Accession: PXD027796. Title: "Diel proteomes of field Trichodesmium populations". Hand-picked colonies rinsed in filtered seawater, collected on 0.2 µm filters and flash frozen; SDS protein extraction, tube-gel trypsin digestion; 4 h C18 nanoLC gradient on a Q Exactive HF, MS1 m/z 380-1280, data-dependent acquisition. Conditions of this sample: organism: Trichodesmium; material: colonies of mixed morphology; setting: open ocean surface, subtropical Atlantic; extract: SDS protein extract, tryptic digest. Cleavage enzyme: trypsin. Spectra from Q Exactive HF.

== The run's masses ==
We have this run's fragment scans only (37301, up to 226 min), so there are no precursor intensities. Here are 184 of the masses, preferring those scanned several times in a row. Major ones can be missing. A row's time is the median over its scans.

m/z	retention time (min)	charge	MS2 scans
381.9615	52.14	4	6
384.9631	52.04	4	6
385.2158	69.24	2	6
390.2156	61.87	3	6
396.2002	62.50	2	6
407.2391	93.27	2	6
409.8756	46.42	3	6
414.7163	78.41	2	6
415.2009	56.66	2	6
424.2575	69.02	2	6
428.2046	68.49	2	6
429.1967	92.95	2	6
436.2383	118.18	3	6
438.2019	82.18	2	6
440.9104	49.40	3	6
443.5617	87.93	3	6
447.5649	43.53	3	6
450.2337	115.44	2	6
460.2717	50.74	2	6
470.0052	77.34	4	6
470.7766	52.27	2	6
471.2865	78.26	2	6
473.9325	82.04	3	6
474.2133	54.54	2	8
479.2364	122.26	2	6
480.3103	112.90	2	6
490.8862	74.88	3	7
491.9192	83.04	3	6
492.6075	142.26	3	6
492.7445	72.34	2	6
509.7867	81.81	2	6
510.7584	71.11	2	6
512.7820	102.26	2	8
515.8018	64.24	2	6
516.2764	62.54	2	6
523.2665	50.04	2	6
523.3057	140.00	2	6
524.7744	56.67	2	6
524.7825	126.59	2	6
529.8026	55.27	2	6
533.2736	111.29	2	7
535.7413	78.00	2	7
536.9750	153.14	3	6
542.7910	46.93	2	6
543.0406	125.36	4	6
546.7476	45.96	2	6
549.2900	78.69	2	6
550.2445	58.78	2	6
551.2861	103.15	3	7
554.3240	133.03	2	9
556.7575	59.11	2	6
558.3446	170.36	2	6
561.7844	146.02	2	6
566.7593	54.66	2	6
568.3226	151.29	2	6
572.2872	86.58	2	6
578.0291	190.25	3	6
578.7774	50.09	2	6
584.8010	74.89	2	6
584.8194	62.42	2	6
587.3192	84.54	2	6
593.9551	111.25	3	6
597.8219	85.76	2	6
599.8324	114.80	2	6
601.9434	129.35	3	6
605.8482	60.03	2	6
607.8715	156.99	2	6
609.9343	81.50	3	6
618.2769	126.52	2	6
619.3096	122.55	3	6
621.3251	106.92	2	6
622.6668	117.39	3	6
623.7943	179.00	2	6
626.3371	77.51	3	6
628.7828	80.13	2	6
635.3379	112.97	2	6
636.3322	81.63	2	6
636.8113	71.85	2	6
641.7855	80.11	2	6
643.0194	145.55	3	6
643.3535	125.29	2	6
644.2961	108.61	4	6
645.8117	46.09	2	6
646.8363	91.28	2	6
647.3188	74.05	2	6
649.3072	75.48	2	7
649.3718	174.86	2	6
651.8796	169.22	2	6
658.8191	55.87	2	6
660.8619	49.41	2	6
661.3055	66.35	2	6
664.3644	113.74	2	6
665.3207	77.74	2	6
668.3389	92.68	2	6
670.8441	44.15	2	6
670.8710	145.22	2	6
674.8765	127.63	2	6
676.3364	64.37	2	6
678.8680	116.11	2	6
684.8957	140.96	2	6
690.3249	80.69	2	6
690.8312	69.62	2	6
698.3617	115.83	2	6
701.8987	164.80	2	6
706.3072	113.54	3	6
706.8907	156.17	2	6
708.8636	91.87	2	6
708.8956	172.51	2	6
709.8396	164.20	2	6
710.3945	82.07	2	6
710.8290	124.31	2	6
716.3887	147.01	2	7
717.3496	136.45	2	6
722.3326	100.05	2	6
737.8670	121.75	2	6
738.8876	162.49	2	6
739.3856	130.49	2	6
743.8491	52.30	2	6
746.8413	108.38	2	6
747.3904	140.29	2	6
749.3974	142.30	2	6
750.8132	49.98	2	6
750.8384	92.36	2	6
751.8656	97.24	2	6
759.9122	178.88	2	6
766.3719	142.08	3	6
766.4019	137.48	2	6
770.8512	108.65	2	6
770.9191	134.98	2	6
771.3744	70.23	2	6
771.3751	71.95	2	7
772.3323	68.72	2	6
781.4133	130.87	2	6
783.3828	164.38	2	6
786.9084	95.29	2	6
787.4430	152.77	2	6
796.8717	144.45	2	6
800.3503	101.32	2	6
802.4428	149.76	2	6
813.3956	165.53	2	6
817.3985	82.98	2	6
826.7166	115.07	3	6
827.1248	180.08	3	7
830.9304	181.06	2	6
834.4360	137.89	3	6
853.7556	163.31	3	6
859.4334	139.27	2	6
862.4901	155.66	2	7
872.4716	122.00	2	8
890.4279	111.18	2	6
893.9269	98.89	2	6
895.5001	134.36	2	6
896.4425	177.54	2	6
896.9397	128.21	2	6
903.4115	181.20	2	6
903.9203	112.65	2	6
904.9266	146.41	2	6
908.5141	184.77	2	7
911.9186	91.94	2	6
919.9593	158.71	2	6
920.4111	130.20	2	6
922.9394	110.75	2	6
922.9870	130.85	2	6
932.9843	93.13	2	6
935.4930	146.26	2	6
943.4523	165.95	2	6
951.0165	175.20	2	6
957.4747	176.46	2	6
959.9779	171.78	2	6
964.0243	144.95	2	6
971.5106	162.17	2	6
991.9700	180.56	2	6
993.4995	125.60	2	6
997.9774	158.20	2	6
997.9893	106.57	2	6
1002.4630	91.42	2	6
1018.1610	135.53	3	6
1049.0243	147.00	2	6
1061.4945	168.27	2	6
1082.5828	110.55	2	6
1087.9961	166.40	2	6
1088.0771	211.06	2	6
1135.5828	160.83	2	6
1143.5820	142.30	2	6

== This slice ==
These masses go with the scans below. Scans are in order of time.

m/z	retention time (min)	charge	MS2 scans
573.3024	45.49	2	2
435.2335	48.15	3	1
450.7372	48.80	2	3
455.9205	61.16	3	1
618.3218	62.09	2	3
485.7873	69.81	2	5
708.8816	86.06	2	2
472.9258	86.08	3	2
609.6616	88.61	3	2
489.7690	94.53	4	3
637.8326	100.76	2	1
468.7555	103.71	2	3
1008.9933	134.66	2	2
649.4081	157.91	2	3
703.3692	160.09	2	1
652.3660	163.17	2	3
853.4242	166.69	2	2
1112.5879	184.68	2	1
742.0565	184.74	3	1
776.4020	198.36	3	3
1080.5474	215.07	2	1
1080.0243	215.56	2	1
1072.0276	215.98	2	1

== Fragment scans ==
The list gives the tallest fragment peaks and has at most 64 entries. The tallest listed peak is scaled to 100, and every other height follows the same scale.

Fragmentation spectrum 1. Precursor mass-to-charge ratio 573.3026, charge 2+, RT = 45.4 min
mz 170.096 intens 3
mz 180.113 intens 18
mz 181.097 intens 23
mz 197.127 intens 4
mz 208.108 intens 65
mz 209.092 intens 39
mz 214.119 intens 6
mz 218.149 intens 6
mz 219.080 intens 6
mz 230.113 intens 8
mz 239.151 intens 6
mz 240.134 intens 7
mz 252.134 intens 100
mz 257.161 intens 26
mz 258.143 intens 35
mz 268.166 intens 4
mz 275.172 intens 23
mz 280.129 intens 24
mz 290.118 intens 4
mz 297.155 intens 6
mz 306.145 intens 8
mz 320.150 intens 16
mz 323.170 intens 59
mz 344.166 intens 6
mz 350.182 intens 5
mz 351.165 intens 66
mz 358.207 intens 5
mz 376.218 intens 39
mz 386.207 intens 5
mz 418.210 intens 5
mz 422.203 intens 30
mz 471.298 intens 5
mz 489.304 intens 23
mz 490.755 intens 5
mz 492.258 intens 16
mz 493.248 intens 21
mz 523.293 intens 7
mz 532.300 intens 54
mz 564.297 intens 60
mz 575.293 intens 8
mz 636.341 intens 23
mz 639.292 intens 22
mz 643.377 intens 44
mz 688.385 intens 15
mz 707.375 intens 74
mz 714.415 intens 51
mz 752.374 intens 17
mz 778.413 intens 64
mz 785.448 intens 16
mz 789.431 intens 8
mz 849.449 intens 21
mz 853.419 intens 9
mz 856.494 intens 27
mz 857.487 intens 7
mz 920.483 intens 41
Labelled peaks:
y2 275.172
y3 376.218
y4 489.304
y5 636.341
y6 707.375
y7 778.413
y8 849.449
y9 920.483
b3 297.155
y2-H2O 257.161
y2-NH3 258.143
y3-H2O 358.207
y4-H2O 471.298
y6-CH4SO 643.377
y7-CH4SO 714.415
y8-CH4SO 785.448
b2-H2O 208.108
b2-NH3 209.092
b3-NH3 280.129
b4-H2O 350.182
b4-NH3 351.165
b5-NH3 422.203
b6-H2O 492.258
b6-NH3 493.248
b7-H2O 639.292
b8-H2O 752.374
b9-H2O 853.419
p-H2O++ 564.297
AAA internal 214.119
AM[Oxidation] internal 219.080
TQ internal 230.113
PAA internal 240.134
AAM[Oxidation] internal 290.118
Assignment: QPAAAAM[Oxidation]LTQK
Probability: 99%
Runners-up: none

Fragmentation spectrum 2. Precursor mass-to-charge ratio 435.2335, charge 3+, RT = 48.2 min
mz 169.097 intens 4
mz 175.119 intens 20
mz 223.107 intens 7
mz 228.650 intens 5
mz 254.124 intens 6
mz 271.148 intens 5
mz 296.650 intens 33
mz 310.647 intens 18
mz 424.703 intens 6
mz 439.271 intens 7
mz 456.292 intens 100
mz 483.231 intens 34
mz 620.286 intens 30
Labelled peaks:
y1 175.119
y4 456.292
y4++ 228.650
b2 271.148
b4 483.231
b5 620.286
b5++ 310.647
b7++ 424.703
b2-NH3 254.124
PA internal 169.097
Assignment: NRPDHIDPALR
Probability: 99%
Runners-up: none

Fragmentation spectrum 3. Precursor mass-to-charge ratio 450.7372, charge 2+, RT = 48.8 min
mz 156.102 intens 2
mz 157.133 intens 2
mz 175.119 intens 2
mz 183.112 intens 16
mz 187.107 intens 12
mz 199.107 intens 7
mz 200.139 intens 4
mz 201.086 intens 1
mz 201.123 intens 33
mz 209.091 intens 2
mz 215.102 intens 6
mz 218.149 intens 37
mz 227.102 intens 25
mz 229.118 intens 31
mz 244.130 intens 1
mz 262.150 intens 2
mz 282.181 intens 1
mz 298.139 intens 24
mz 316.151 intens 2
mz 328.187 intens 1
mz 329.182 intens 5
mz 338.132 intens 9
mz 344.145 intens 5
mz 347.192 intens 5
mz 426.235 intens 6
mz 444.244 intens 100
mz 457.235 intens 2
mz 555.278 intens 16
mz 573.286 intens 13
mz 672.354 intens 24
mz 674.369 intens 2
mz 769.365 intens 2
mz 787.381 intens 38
Labelled peaks: no ion series assigned
Assignment: none found

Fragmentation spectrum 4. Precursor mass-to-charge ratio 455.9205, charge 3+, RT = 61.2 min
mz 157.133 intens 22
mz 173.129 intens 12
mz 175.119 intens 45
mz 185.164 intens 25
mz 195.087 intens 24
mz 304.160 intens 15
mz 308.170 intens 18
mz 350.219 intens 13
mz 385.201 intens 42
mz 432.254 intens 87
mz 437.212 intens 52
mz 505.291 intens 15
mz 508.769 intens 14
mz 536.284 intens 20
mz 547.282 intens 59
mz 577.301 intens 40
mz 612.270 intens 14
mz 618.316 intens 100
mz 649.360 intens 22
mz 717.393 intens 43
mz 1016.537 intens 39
Labelled peaks:
y1 175.119
y2 304.160
y3 432.254
y4 547.282
y5 618.316
y6 717.393
y9 1016.537
y9++ 508.769
y10++ 577.301
y10+++ 385.201
b3 350.219
b6 649.360
a2 185.164
HG internal 195.087
LHG internal 308.170
HGLE internal 437.212
Assignment: VLHGLEVADKER
Probability: 99%
Runners-up: none

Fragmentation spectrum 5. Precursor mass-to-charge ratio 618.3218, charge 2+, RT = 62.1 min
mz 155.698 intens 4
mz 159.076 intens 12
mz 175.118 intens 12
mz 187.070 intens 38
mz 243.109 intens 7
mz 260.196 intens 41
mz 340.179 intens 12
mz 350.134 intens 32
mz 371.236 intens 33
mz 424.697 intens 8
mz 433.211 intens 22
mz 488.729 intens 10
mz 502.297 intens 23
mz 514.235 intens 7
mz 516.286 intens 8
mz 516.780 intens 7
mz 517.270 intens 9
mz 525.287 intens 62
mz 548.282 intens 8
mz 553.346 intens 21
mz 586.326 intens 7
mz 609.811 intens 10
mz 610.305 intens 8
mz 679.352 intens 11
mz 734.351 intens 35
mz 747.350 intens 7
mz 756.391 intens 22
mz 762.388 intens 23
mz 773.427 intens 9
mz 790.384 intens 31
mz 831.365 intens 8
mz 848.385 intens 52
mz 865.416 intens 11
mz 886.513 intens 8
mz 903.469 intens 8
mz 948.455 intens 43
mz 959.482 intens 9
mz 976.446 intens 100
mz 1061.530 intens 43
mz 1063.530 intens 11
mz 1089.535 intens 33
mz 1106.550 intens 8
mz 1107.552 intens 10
Labelled peaks:
y2 260.196
y4 502.297
y6 773.427
y7 886.513
y8++ 525.287
b2 187.070
b3 350.134
b6 734.351
b7 848.385
b7++ 424.697
b8 976.446
b8++ 488.729
b9 1089.535
y6-NH3 756.391
y8-H2O++ 516.286
y8-NH3++ 516.780
b7-NH3 831.365
a2 159.076
a8 948.455
a9 1061.530
p-NH3++ 609.811
NQ internal 243.109
RDNQ internal 514.235
DYIR internal 548.282
Assignment: ADYIRDNQIK
Probability: 99%
Runners-up: none

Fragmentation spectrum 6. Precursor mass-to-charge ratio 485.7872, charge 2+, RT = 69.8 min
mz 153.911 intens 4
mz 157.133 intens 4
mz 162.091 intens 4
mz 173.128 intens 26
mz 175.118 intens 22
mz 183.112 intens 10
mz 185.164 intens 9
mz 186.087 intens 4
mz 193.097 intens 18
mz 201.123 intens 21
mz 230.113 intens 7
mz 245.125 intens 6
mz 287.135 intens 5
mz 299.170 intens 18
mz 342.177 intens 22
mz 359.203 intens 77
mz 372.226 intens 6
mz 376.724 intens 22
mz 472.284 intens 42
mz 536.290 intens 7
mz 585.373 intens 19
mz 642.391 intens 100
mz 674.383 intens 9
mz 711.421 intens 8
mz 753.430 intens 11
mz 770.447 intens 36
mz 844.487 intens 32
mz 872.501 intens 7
Labelled peaks:
y1 175.118
y3 359.203
y4 472.284
y5 585.373
y6 642.391
y7 770.447
b2 201.123
y2-NH3 245.125
y3-NH3 342.177
y7-NH3 753.430
y7-H2O++ 376.724
b2-H2O 183.112
a2 173.128
QG internal 186.087
TQ internal 230.113
TQG internal 287.135
QGI internal 299.170
Assignment: VTQGIIPSR
Probability: 99%
Runners-up: none

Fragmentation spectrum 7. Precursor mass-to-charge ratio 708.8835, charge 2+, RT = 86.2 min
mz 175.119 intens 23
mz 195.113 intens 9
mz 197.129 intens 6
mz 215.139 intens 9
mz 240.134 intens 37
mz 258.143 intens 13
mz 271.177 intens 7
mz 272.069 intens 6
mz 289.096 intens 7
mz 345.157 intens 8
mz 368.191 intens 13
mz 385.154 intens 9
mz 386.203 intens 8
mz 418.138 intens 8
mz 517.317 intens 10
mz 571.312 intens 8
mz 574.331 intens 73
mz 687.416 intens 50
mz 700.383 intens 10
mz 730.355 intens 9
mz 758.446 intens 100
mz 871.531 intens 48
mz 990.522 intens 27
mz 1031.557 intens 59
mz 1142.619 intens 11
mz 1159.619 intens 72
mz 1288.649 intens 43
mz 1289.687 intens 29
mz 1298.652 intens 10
Labelled peaks:
y1 175.119
y4 517.317
y5 574.331
y6 687.416
y7 758.446
y8 871.531
y9 1031.557
y10 1159.619
y11 1288.649
b2 258.143
b3 386.203
b6 730.355
y2-NH3 271.177
y10-NH3 1142.619
y10-H2O++ 571.312
b2-H2O 240.134
b3-H2O 368.191
p-NH3++ 700.383
QC[Carbamidomethyl] internal 289.096
C[Carbamidomethyl]LA internal 345.157
EQC[Carbamidomethyl] internal 418.138
Assignment: KEQC[Carbamidomethyl]LALGTQLR
Probability: 99%
Runners-up: none

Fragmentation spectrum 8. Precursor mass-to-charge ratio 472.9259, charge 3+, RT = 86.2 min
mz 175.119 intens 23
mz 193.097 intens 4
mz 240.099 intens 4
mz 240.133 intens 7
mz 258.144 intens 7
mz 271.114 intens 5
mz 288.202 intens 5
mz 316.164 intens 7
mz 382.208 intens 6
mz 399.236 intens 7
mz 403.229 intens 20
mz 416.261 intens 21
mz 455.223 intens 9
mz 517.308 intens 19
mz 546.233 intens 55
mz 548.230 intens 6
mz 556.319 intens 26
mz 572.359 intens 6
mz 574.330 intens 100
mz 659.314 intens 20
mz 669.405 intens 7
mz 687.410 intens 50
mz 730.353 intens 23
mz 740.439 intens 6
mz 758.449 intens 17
The same neutral mass as scan 7, at another charge and at about the same time. Recurring here: that scan's b2, b6, y1, y4, y5, y6 and y7.
Labelled peaks:
y1 175.119
y2 288.202
y3 416.261
y4 517.308
y5 574.330
y6 687.410
y7 758.449
b2 258.144
b4 546.233
b5 659.314
b6 730.353
y3-NH3 399.236
y5-H2O 556.319
y6-H2O 669.405
y7-H2O 740.439
b2-H2O 240.133
Assignment: KEQC[Carbamidomethyl]LALGTQLR
Probability: 99%
Runners-up: none

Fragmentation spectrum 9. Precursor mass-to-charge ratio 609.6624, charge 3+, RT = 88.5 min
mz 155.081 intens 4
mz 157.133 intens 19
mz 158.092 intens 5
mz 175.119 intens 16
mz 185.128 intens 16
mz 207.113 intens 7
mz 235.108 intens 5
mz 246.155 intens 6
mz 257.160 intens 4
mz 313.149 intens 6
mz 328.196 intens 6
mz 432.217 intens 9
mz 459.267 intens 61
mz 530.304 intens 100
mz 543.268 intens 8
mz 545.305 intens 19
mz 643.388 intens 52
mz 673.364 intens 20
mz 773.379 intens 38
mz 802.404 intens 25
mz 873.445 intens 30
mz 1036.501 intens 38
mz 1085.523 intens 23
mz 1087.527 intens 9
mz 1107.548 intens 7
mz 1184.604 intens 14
Labelled peaks:
y1 175.119
y5 459.267
y6 530.304
y7 643.388
b7 773.379
b11 1085.523
b11++ 543.268
y1-NH3 158.092
y2-NH3 257.160
y3-NH3 328.196
PG internal 155.081
IA-CO internal 157.133
IA internal 185.128
ASPG internal 313.149
Assignment: VMMRPASPGTGVIAGGAVR
Probability: 35%
Runners-up: VMM[Oxidation]RPAAPGTGVIAGGAVR - 25%; VM[Oxidation]MRPAAPGTGVIAGGAVR - 20%

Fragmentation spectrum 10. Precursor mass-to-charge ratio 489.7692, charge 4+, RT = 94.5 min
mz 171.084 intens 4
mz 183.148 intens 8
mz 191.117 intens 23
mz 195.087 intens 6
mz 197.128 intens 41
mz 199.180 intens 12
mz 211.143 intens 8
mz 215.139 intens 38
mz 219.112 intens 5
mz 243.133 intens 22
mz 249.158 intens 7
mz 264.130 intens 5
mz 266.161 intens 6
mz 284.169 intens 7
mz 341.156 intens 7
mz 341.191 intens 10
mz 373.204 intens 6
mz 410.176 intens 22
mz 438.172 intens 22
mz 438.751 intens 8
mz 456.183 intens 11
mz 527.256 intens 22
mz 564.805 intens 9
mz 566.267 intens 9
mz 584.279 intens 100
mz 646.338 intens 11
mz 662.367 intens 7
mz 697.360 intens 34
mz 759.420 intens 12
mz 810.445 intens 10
Labelled peaks:
y2 284.169
y3 341.191
y5 527.256
y5++ 264.130
y6 584.279
y7 697.360
y8 810.445
b2 243.133
y2-H2O 266.161
y6-H2O 566.267
b10-H2O++ 564.805
a2 215.139
PL-CO internal 183.148
GH internal 195.087
PL internal 211.143
Assignment: EILEAHKDPLIIGGEGHK
Probability: 55%
Runners-up: EILEAHKDPLLIGGEGHK - 35%
Mass alone cannot separate the I and L versions.

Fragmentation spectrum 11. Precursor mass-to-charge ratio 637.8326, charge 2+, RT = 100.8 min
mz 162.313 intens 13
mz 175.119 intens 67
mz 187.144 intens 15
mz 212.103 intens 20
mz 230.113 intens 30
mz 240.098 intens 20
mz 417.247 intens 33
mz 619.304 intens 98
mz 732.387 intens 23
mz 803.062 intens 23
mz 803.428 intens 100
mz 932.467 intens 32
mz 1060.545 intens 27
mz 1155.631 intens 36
Labelled peaks: no ion series assigned
Assignment: no confident match

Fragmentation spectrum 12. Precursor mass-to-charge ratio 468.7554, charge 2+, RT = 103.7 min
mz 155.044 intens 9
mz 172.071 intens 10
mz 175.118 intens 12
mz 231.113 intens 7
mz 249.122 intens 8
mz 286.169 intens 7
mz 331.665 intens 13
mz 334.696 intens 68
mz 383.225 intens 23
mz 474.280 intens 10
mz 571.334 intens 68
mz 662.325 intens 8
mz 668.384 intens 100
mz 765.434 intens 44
Labelled peaks:
y1 175.118
y3 474.280
y4 571.334
y4++ 286.169
y5 668.384
y5++ 334.696
y6 765.434
y6++ 383.225
b2 172.071
b2-NH3 155.044
Assignment: GNPPPWLR
Probability: 99%
Runners-up: none

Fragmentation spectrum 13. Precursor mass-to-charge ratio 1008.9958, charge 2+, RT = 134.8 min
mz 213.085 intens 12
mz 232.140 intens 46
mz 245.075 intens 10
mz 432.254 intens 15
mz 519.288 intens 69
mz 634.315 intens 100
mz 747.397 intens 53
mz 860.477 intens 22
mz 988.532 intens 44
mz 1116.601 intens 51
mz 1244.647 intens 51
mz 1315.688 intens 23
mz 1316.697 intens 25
Labelled peaks:
y2 232.140
y4 432.254
y5 519.288
y6 634.315
y7 747.397
y8 860.477
y9 988.532
y10 1116.601
y11 1244.647
y12 1315.688
b2-H2O 213.085
DE internal 245.075
y12 isotope 1316.697
Assignment: ETLDENAQQQLIDSSIGR
Probability: 99%
Runners-up: none

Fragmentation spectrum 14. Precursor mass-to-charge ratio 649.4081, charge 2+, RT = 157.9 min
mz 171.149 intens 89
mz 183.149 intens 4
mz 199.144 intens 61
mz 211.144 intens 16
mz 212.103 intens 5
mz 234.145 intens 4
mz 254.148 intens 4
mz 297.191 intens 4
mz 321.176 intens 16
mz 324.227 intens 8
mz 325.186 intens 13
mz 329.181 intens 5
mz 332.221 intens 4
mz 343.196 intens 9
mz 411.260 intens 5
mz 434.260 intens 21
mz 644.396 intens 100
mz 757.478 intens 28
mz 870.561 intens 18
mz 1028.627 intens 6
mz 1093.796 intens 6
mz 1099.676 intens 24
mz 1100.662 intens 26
Labelled peaks: no ion series assigned
Assignment: no peptide assigned

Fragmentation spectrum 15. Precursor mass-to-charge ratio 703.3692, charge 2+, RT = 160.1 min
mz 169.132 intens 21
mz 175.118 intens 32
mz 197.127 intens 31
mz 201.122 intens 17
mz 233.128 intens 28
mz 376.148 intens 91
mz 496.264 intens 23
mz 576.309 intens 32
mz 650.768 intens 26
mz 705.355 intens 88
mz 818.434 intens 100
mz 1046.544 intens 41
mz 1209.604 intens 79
Labelled peaks:
y1 175.118
y5 576.309
y6 705.355
y7 818.434
y9 1046.544
y10 1209.604
b2 197.127
a2 169.132
SI internal 201.122
PYD internal 376.148
Assignment: VPYDLLESISNR
Probability: 99%
Runners-up: none

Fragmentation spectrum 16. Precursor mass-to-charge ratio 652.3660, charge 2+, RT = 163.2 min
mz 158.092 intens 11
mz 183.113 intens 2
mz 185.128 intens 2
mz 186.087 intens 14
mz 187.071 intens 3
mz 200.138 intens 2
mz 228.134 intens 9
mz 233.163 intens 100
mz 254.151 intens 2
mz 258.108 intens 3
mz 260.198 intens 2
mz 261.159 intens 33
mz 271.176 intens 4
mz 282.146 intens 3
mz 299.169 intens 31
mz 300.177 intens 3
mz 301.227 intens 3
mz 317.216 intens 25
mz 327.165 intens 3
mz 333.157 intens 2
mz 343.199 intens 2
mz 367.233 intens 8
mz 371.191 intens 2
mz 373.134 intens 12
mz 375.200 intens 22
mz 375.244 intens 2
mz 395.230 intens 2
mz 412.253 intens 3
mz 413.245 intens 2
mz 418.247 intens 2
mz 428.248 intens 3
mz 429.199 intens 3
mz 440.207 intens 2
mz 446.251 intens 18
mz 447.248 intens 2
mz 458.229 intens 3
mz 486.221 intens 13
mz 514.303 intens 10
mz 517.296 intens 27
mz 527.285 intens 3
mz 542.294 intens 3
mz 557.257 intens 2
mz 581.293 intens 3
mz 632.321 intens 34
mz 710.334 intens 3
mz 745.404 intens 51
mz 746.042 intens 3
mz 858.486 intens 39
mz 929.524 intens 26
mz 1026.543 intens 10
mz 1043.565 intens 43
Labelled peaks:
y2 260.198
y3 317.216
y5 517.296
y6 632.321
y7 745.404
y8 858.486
y9 929.524
y10 1043.565
b2 261.159
b3 375.200
y4-H2O 428.248
y10-NH3 1026.543
b5-NH3 542.294
a2 233.163
NA-CO internal 158.092
AL internal 185.128
NA internal 186.087
DA internal 187.071
LN-CO internal 200.138
LN internal 228.134
AEG internal 258.108
LNA internal 299.169
AEGI internal 371.191
DAEG internal 373.134
LNAL internal 412.253
Assignment: FLNALIDAEGIK
Probability: 99%
Runners-up: none

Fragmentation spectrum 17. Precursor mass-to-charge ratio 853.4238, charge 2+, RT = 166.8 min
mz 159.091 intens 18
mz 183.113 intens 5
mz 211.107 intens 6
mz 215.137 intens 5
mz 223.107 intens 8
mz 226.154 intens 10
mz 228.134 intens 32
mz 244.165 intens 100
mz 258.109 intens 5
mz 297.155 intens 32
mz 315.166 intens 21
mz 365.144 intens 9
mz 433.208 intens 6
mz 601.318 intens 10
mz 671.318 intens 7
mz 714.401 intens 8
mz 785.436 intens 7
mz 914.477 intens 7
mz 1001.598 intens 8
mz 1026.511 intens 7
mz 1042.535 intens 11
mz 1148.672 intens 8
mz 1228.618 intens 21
Labelled peaks:
y2 244.165
y5 601.318
y6 714.401
y7 785.436
y8 914.477
y9 1042.535
y10 1228.618
b2 228.134
b3 315.166
y2-H2O 226.154
b2-NH3 211.107
b3-H2O 297.155
QE internal 258.109
NSY internal 365.144
W immonium 159.091
Assignment: INSYWQEAIELDPK
Probability: 99%
Runners-up: none

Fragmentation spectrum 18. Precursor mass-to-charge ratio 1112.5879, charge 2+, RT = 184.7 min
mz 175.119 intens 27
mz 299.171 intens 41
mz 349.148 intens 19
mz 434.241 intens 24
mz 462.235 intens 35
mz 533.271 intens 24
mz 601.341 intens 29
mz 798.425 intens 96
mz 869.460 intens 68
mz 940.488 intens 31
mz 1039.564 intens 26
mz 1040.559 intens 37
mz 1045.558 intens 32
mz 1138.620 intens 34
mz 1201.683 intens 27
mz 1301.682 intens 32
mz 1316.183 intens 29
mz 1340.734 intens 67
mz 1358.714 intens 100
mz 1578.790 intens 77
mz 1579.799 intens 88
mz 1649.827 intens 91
Labelled peaks:
y1 175.119
y6 798.425
y7 869.460
y8 940.488
y9 1039.564
y10 1138.620
y11 1301.682
y12 1358.714
y14 1578.790
y15 1649.827
b3 299.171
b4 462.235
y12-H2O 1340.734
a4 434.241
ANY internal 349.148
y14 isotope 1579.799
Assignment: LANYLAGYGYVVAAPEIFHR
Probability: 90%
Runners-up: none

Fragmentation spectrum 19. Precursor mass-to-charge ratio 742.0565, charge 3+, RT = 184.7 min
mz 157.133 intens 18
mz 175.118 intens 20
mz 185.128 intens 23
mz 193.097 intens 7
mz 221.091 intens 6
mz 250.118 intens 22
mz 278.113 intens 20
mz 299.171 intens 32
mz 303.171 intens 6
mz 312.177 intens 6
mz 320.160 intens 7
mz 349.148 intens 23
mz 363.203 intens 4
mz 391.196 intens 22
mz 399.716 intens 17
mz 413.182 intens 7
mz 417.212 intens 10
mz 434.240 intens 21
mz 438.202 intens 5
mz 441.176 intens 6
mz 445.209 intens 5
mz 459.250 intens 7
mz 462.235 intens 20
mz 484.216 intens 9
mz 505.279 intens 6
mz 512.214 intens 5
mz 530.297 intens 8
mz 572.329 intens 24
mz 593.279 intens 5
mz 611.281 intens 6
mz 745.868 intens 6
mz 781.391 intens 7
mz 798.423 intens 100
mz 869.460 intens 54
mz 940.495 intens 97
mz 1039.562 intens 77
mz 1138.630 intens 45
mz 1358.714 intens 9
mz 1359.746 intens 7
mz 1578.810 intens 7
Same neutral mass as scan 18, in a different charge state and at about the same time. Recurring here: scan 18's y1, y6, y7, y8, y9, y10, y12 and y14.
Labelled peaks:
y1 175.118
y2 312.177
y3 459.250
y4 572.329
y6 798.423
y6++ 399.716
y7 869.460
y8 940.495
y9 1039.562
y10 1138.630
y12 1358.714
y14 1578.810
b2 185.128
b3 299.171
b4 462.235
y6-NH3 781.391
b4-NH3 445.209
a2 157.133
a4 434.240
GY-CO internal 193.097
GY internal 221.091
NY-CO internal 250.118
NY internal 278.113
GYV internal 320.160
ANY internal 349.148
NYL internal 391.196
GYGY internal 441.176
Assignment: LANYLAGYGYVVAAPEIFHR
Probability: 99%
Runners-up: none

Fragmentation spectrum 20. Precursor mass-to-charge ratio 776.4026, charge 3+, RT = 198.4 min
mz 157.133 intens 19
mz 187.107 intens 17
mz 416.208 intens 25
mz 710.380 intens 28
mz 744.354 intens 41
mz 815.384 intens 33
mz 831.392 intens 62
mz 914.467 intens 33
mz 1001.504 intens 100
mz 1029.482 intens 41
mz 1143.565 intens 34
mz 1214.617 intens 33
Labelled peaks:
y6 744.354
y7 815.384
y8 914.467
y9 1029.482
b8 831.392
b8++ 416.208
b10 1001.504
Assignment: AGYKPGEQVALALDVAASEFYK
Probability: 90%
Runners-up: none

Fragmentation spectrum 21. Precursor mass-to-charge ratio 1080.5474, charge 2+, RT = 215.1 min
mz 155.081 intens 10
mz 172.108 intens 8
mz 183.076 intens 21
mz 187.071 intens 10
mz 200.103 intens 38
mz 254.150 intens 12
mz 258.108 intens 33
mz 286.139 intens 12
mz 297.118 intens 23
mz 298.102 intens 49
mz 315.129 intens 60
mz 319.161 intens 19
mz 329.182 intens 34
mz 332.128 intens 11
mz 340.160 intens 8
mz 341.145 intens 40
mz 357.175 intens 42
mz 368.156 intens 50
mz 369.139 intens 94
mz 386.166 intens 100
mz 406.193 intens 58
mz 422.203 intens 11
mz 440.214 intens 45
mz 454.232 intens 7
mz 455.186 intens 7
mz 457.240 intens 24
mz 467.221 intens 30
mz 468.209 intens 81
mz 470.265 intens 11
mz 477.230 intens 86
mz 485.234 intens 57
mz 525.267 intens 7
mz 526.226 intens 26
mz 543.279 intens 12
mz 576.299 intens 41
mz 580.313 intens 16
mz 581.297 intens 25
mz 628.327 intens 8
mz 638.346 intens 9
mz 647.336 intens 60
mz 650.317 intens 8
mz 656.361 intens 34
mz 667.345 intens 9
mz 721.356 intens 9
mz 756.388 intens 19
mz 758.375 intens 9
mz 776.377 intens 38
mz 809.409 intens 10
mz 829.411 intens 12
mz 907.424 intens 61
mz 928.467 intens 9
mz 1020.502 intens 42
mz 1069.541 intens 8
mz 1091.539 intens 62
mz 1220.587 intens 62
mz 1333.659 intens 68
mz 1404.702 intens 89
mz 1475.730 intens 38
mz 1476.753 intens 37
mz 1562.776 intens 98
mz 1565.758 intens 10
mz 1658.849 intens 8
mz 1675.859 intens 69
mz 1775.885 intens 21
Labelled peaks:
y3 319.161
y4 406.193
y5 477.230
y6 576.299
y7 647.336
y8 776.377
y9 907.424
y10 1020.502
y11 1091.539
y12 1220.587
y13 1333.659
y14 1404.702
y15 1475.730
y16 1562.776
y17 1675.859
b2 200.103
b3 315.129
b4 386.166
b5 485.234
b8 756.388
b2-NH3 183.076
b3-H2O 297.118
b3-NH3 298.102
b4-H2O 368.156
b4-NH3 369.139
b5-H2O 467.221
b5-NH3 468.209
b6-H2O 580.313
b6-NH3 581.297
b9-H2O 809.409
a2 172.108
a5 457.240
AD internal 187.071
ADA internal 258.108
DAV internal 286.139
AVAS internal 329.182
MEA internal 332.128
ADAV internal 357.175
Assignment: QADAVLSAALEAIMEAVASGDK
Probability: 99%
Runners-up: none

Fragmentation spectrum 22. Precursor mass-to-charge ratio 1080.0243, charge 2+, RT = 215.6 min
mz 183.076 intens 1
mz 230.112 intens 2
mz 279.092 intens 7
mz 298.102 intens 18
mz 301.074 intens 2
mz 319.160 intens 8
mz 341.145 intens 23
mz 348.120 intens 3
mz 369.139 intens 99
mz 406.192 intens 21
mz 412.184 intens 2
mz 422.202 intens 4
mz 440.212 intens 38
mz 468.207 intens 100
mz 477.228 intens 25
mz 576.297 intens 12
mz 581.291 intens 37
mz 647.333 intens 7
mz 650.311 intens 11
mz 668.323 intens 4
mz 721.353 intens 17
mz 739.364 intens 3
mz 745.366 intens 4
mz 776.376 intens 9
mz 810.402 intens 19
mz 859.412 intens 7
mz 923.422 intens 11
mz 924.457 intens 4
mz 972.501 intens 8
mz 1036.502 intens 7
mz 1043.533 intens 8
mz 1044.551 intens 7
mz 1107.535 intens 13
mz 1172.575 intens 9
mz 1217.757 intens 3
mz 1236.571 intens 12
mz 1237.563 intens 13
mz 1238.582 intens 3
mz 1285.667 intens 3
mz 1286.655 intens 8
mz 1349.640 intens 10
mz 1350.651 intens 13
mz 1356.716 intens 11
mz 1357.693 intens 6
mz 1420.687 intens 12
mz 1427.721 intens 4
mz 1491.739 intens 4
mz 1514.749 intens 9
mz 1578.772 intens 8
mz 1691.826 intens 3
Against scan 21, this peptide measures about 1.05 Da lighter. The peaks in common include that scan's y3, y4, y5, y6, y7 and y8.
Labelled peaks:
y3 319.160
y4 406.192
y5 477.228
y6 576.297
y7 647.333
y8 776.376
y9 923.422
y10 1036.502
y11 1107.535
y12 1236.571
y14 1420.687
y15 1491.739
y16 1578.772
b2 183.076
b3 298.102
b4 369.139
b5 468.207
b6 581.291
b7 668.323
b8 739.364
b9 810.402
y9-CH4SO 859.412
y10-CH4SO 972.501
y11-CH4SO 1043.533
y12-CH4SO 1172.575
y13-CH4SO 1285.667
b7-H2O 650.311
b8-H2O 721.353
a4 341.145
a5 440.212
SAA internal 230.112
M[Oxidation]EA internal 348.120
Assignment: [Gln->pyro-Glu]-QADAVLSAALEAIM[Oxidation]EAVASGDK
Probability: 90%
Runners-up: none

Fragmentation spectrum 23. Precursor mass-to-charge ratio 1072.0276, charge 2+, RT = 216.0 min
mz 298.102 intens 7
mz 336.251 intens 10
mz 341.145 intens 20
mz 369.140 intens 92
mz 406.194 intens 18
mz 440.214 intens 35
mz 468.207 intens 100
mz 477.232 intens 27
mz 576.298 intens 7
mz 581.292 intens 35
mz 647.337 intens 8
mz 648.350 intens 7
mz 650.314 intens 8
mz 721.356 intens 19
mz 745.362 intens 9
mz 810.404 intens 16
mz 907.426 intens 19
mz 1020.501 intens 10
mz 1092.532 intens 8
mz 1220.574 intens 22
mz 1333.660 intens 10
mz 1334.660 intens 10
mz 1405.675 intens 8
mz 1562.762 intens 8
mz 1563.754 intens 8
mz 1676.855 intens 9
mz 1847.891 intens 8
Compared with scan 22, this peptide measures about 15.99 Da lighter. Shared peaks include scan 22's b4, b5, b6, b9, y4, y5, y6 and y7. Shifted by that mass: scan 22's y9 to 907.426, y10 to 1020.501, y12 to 1220.574, y16 to 1562.762.
Labelled peaks:
y4 406.194
y5 477.232
y6 576.298
y7 647.337
y9 907.426
y10 1020.501
y12 1220.574
y13 1333.660
y16 1562.762
b3 298.102
b4 369.140
b5 468.207
b6 581.292
b9 810.404
b7-H2O 650.314
b8-H2O 721.356
a4 341.145
a5 440.214
y13 isotope 1334.660
y16 isotope 1563.754
Assignment: [Gln->pyro-Glu]-QADAVLSAALEAIMEAVASGDK
Probability: 99%
Runners-up: none

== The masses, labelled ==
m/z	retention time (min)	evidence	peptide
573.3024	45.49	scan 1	QPAAAAM[Oxidation]LTQK
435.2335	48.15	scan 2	NRPDHIDPALR
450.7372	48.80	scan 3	not assigned
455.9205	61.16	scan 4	VLHGLEVADKER
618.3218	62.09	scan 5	ADYIRDNQIK
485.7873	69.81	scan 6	VTQGIIPSR
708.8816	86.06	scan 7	KEQC[Carbamidomethyl]LALGTQLR
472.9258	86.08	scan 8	KEQC[Carbamidomethyl]LALGTQLR
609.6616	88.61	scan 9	VMMRPASPGTGVIAGGAVR (only a guess)
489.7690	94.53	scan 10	EILEAHKDPLIIGGEGHK (I or L uncertain)
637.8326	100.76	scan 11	not assigned
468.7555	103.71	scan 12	GNPPPWLR
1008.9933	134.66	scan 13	ETLDENAQQQLIDSSIGR
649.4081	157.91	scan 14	not assigned
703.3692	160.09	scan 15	VPYDLLESISNR
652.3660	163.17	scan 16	FLNALIDAEGIK
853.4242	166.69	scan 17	INSYWQEAIELDPK
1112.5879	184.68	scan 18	LANYLAGYGYVVAAPEIFHR
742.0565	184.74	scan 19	LANYLAGYGYVVAAPEIFHR
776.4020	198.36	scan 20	AGYKPGEQVALALDVAASEFYK
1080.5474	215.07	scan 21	QADAVLSAALEAIMEAVASGDK
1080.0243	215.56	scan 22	[Gln->pyro-Glu]-QADAVLSAALEAIM[Oxidation]EAVASGDK
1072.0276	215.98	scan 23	[Gln->pyro-Glu]-QADAVLSAALEAIMEAVASGDK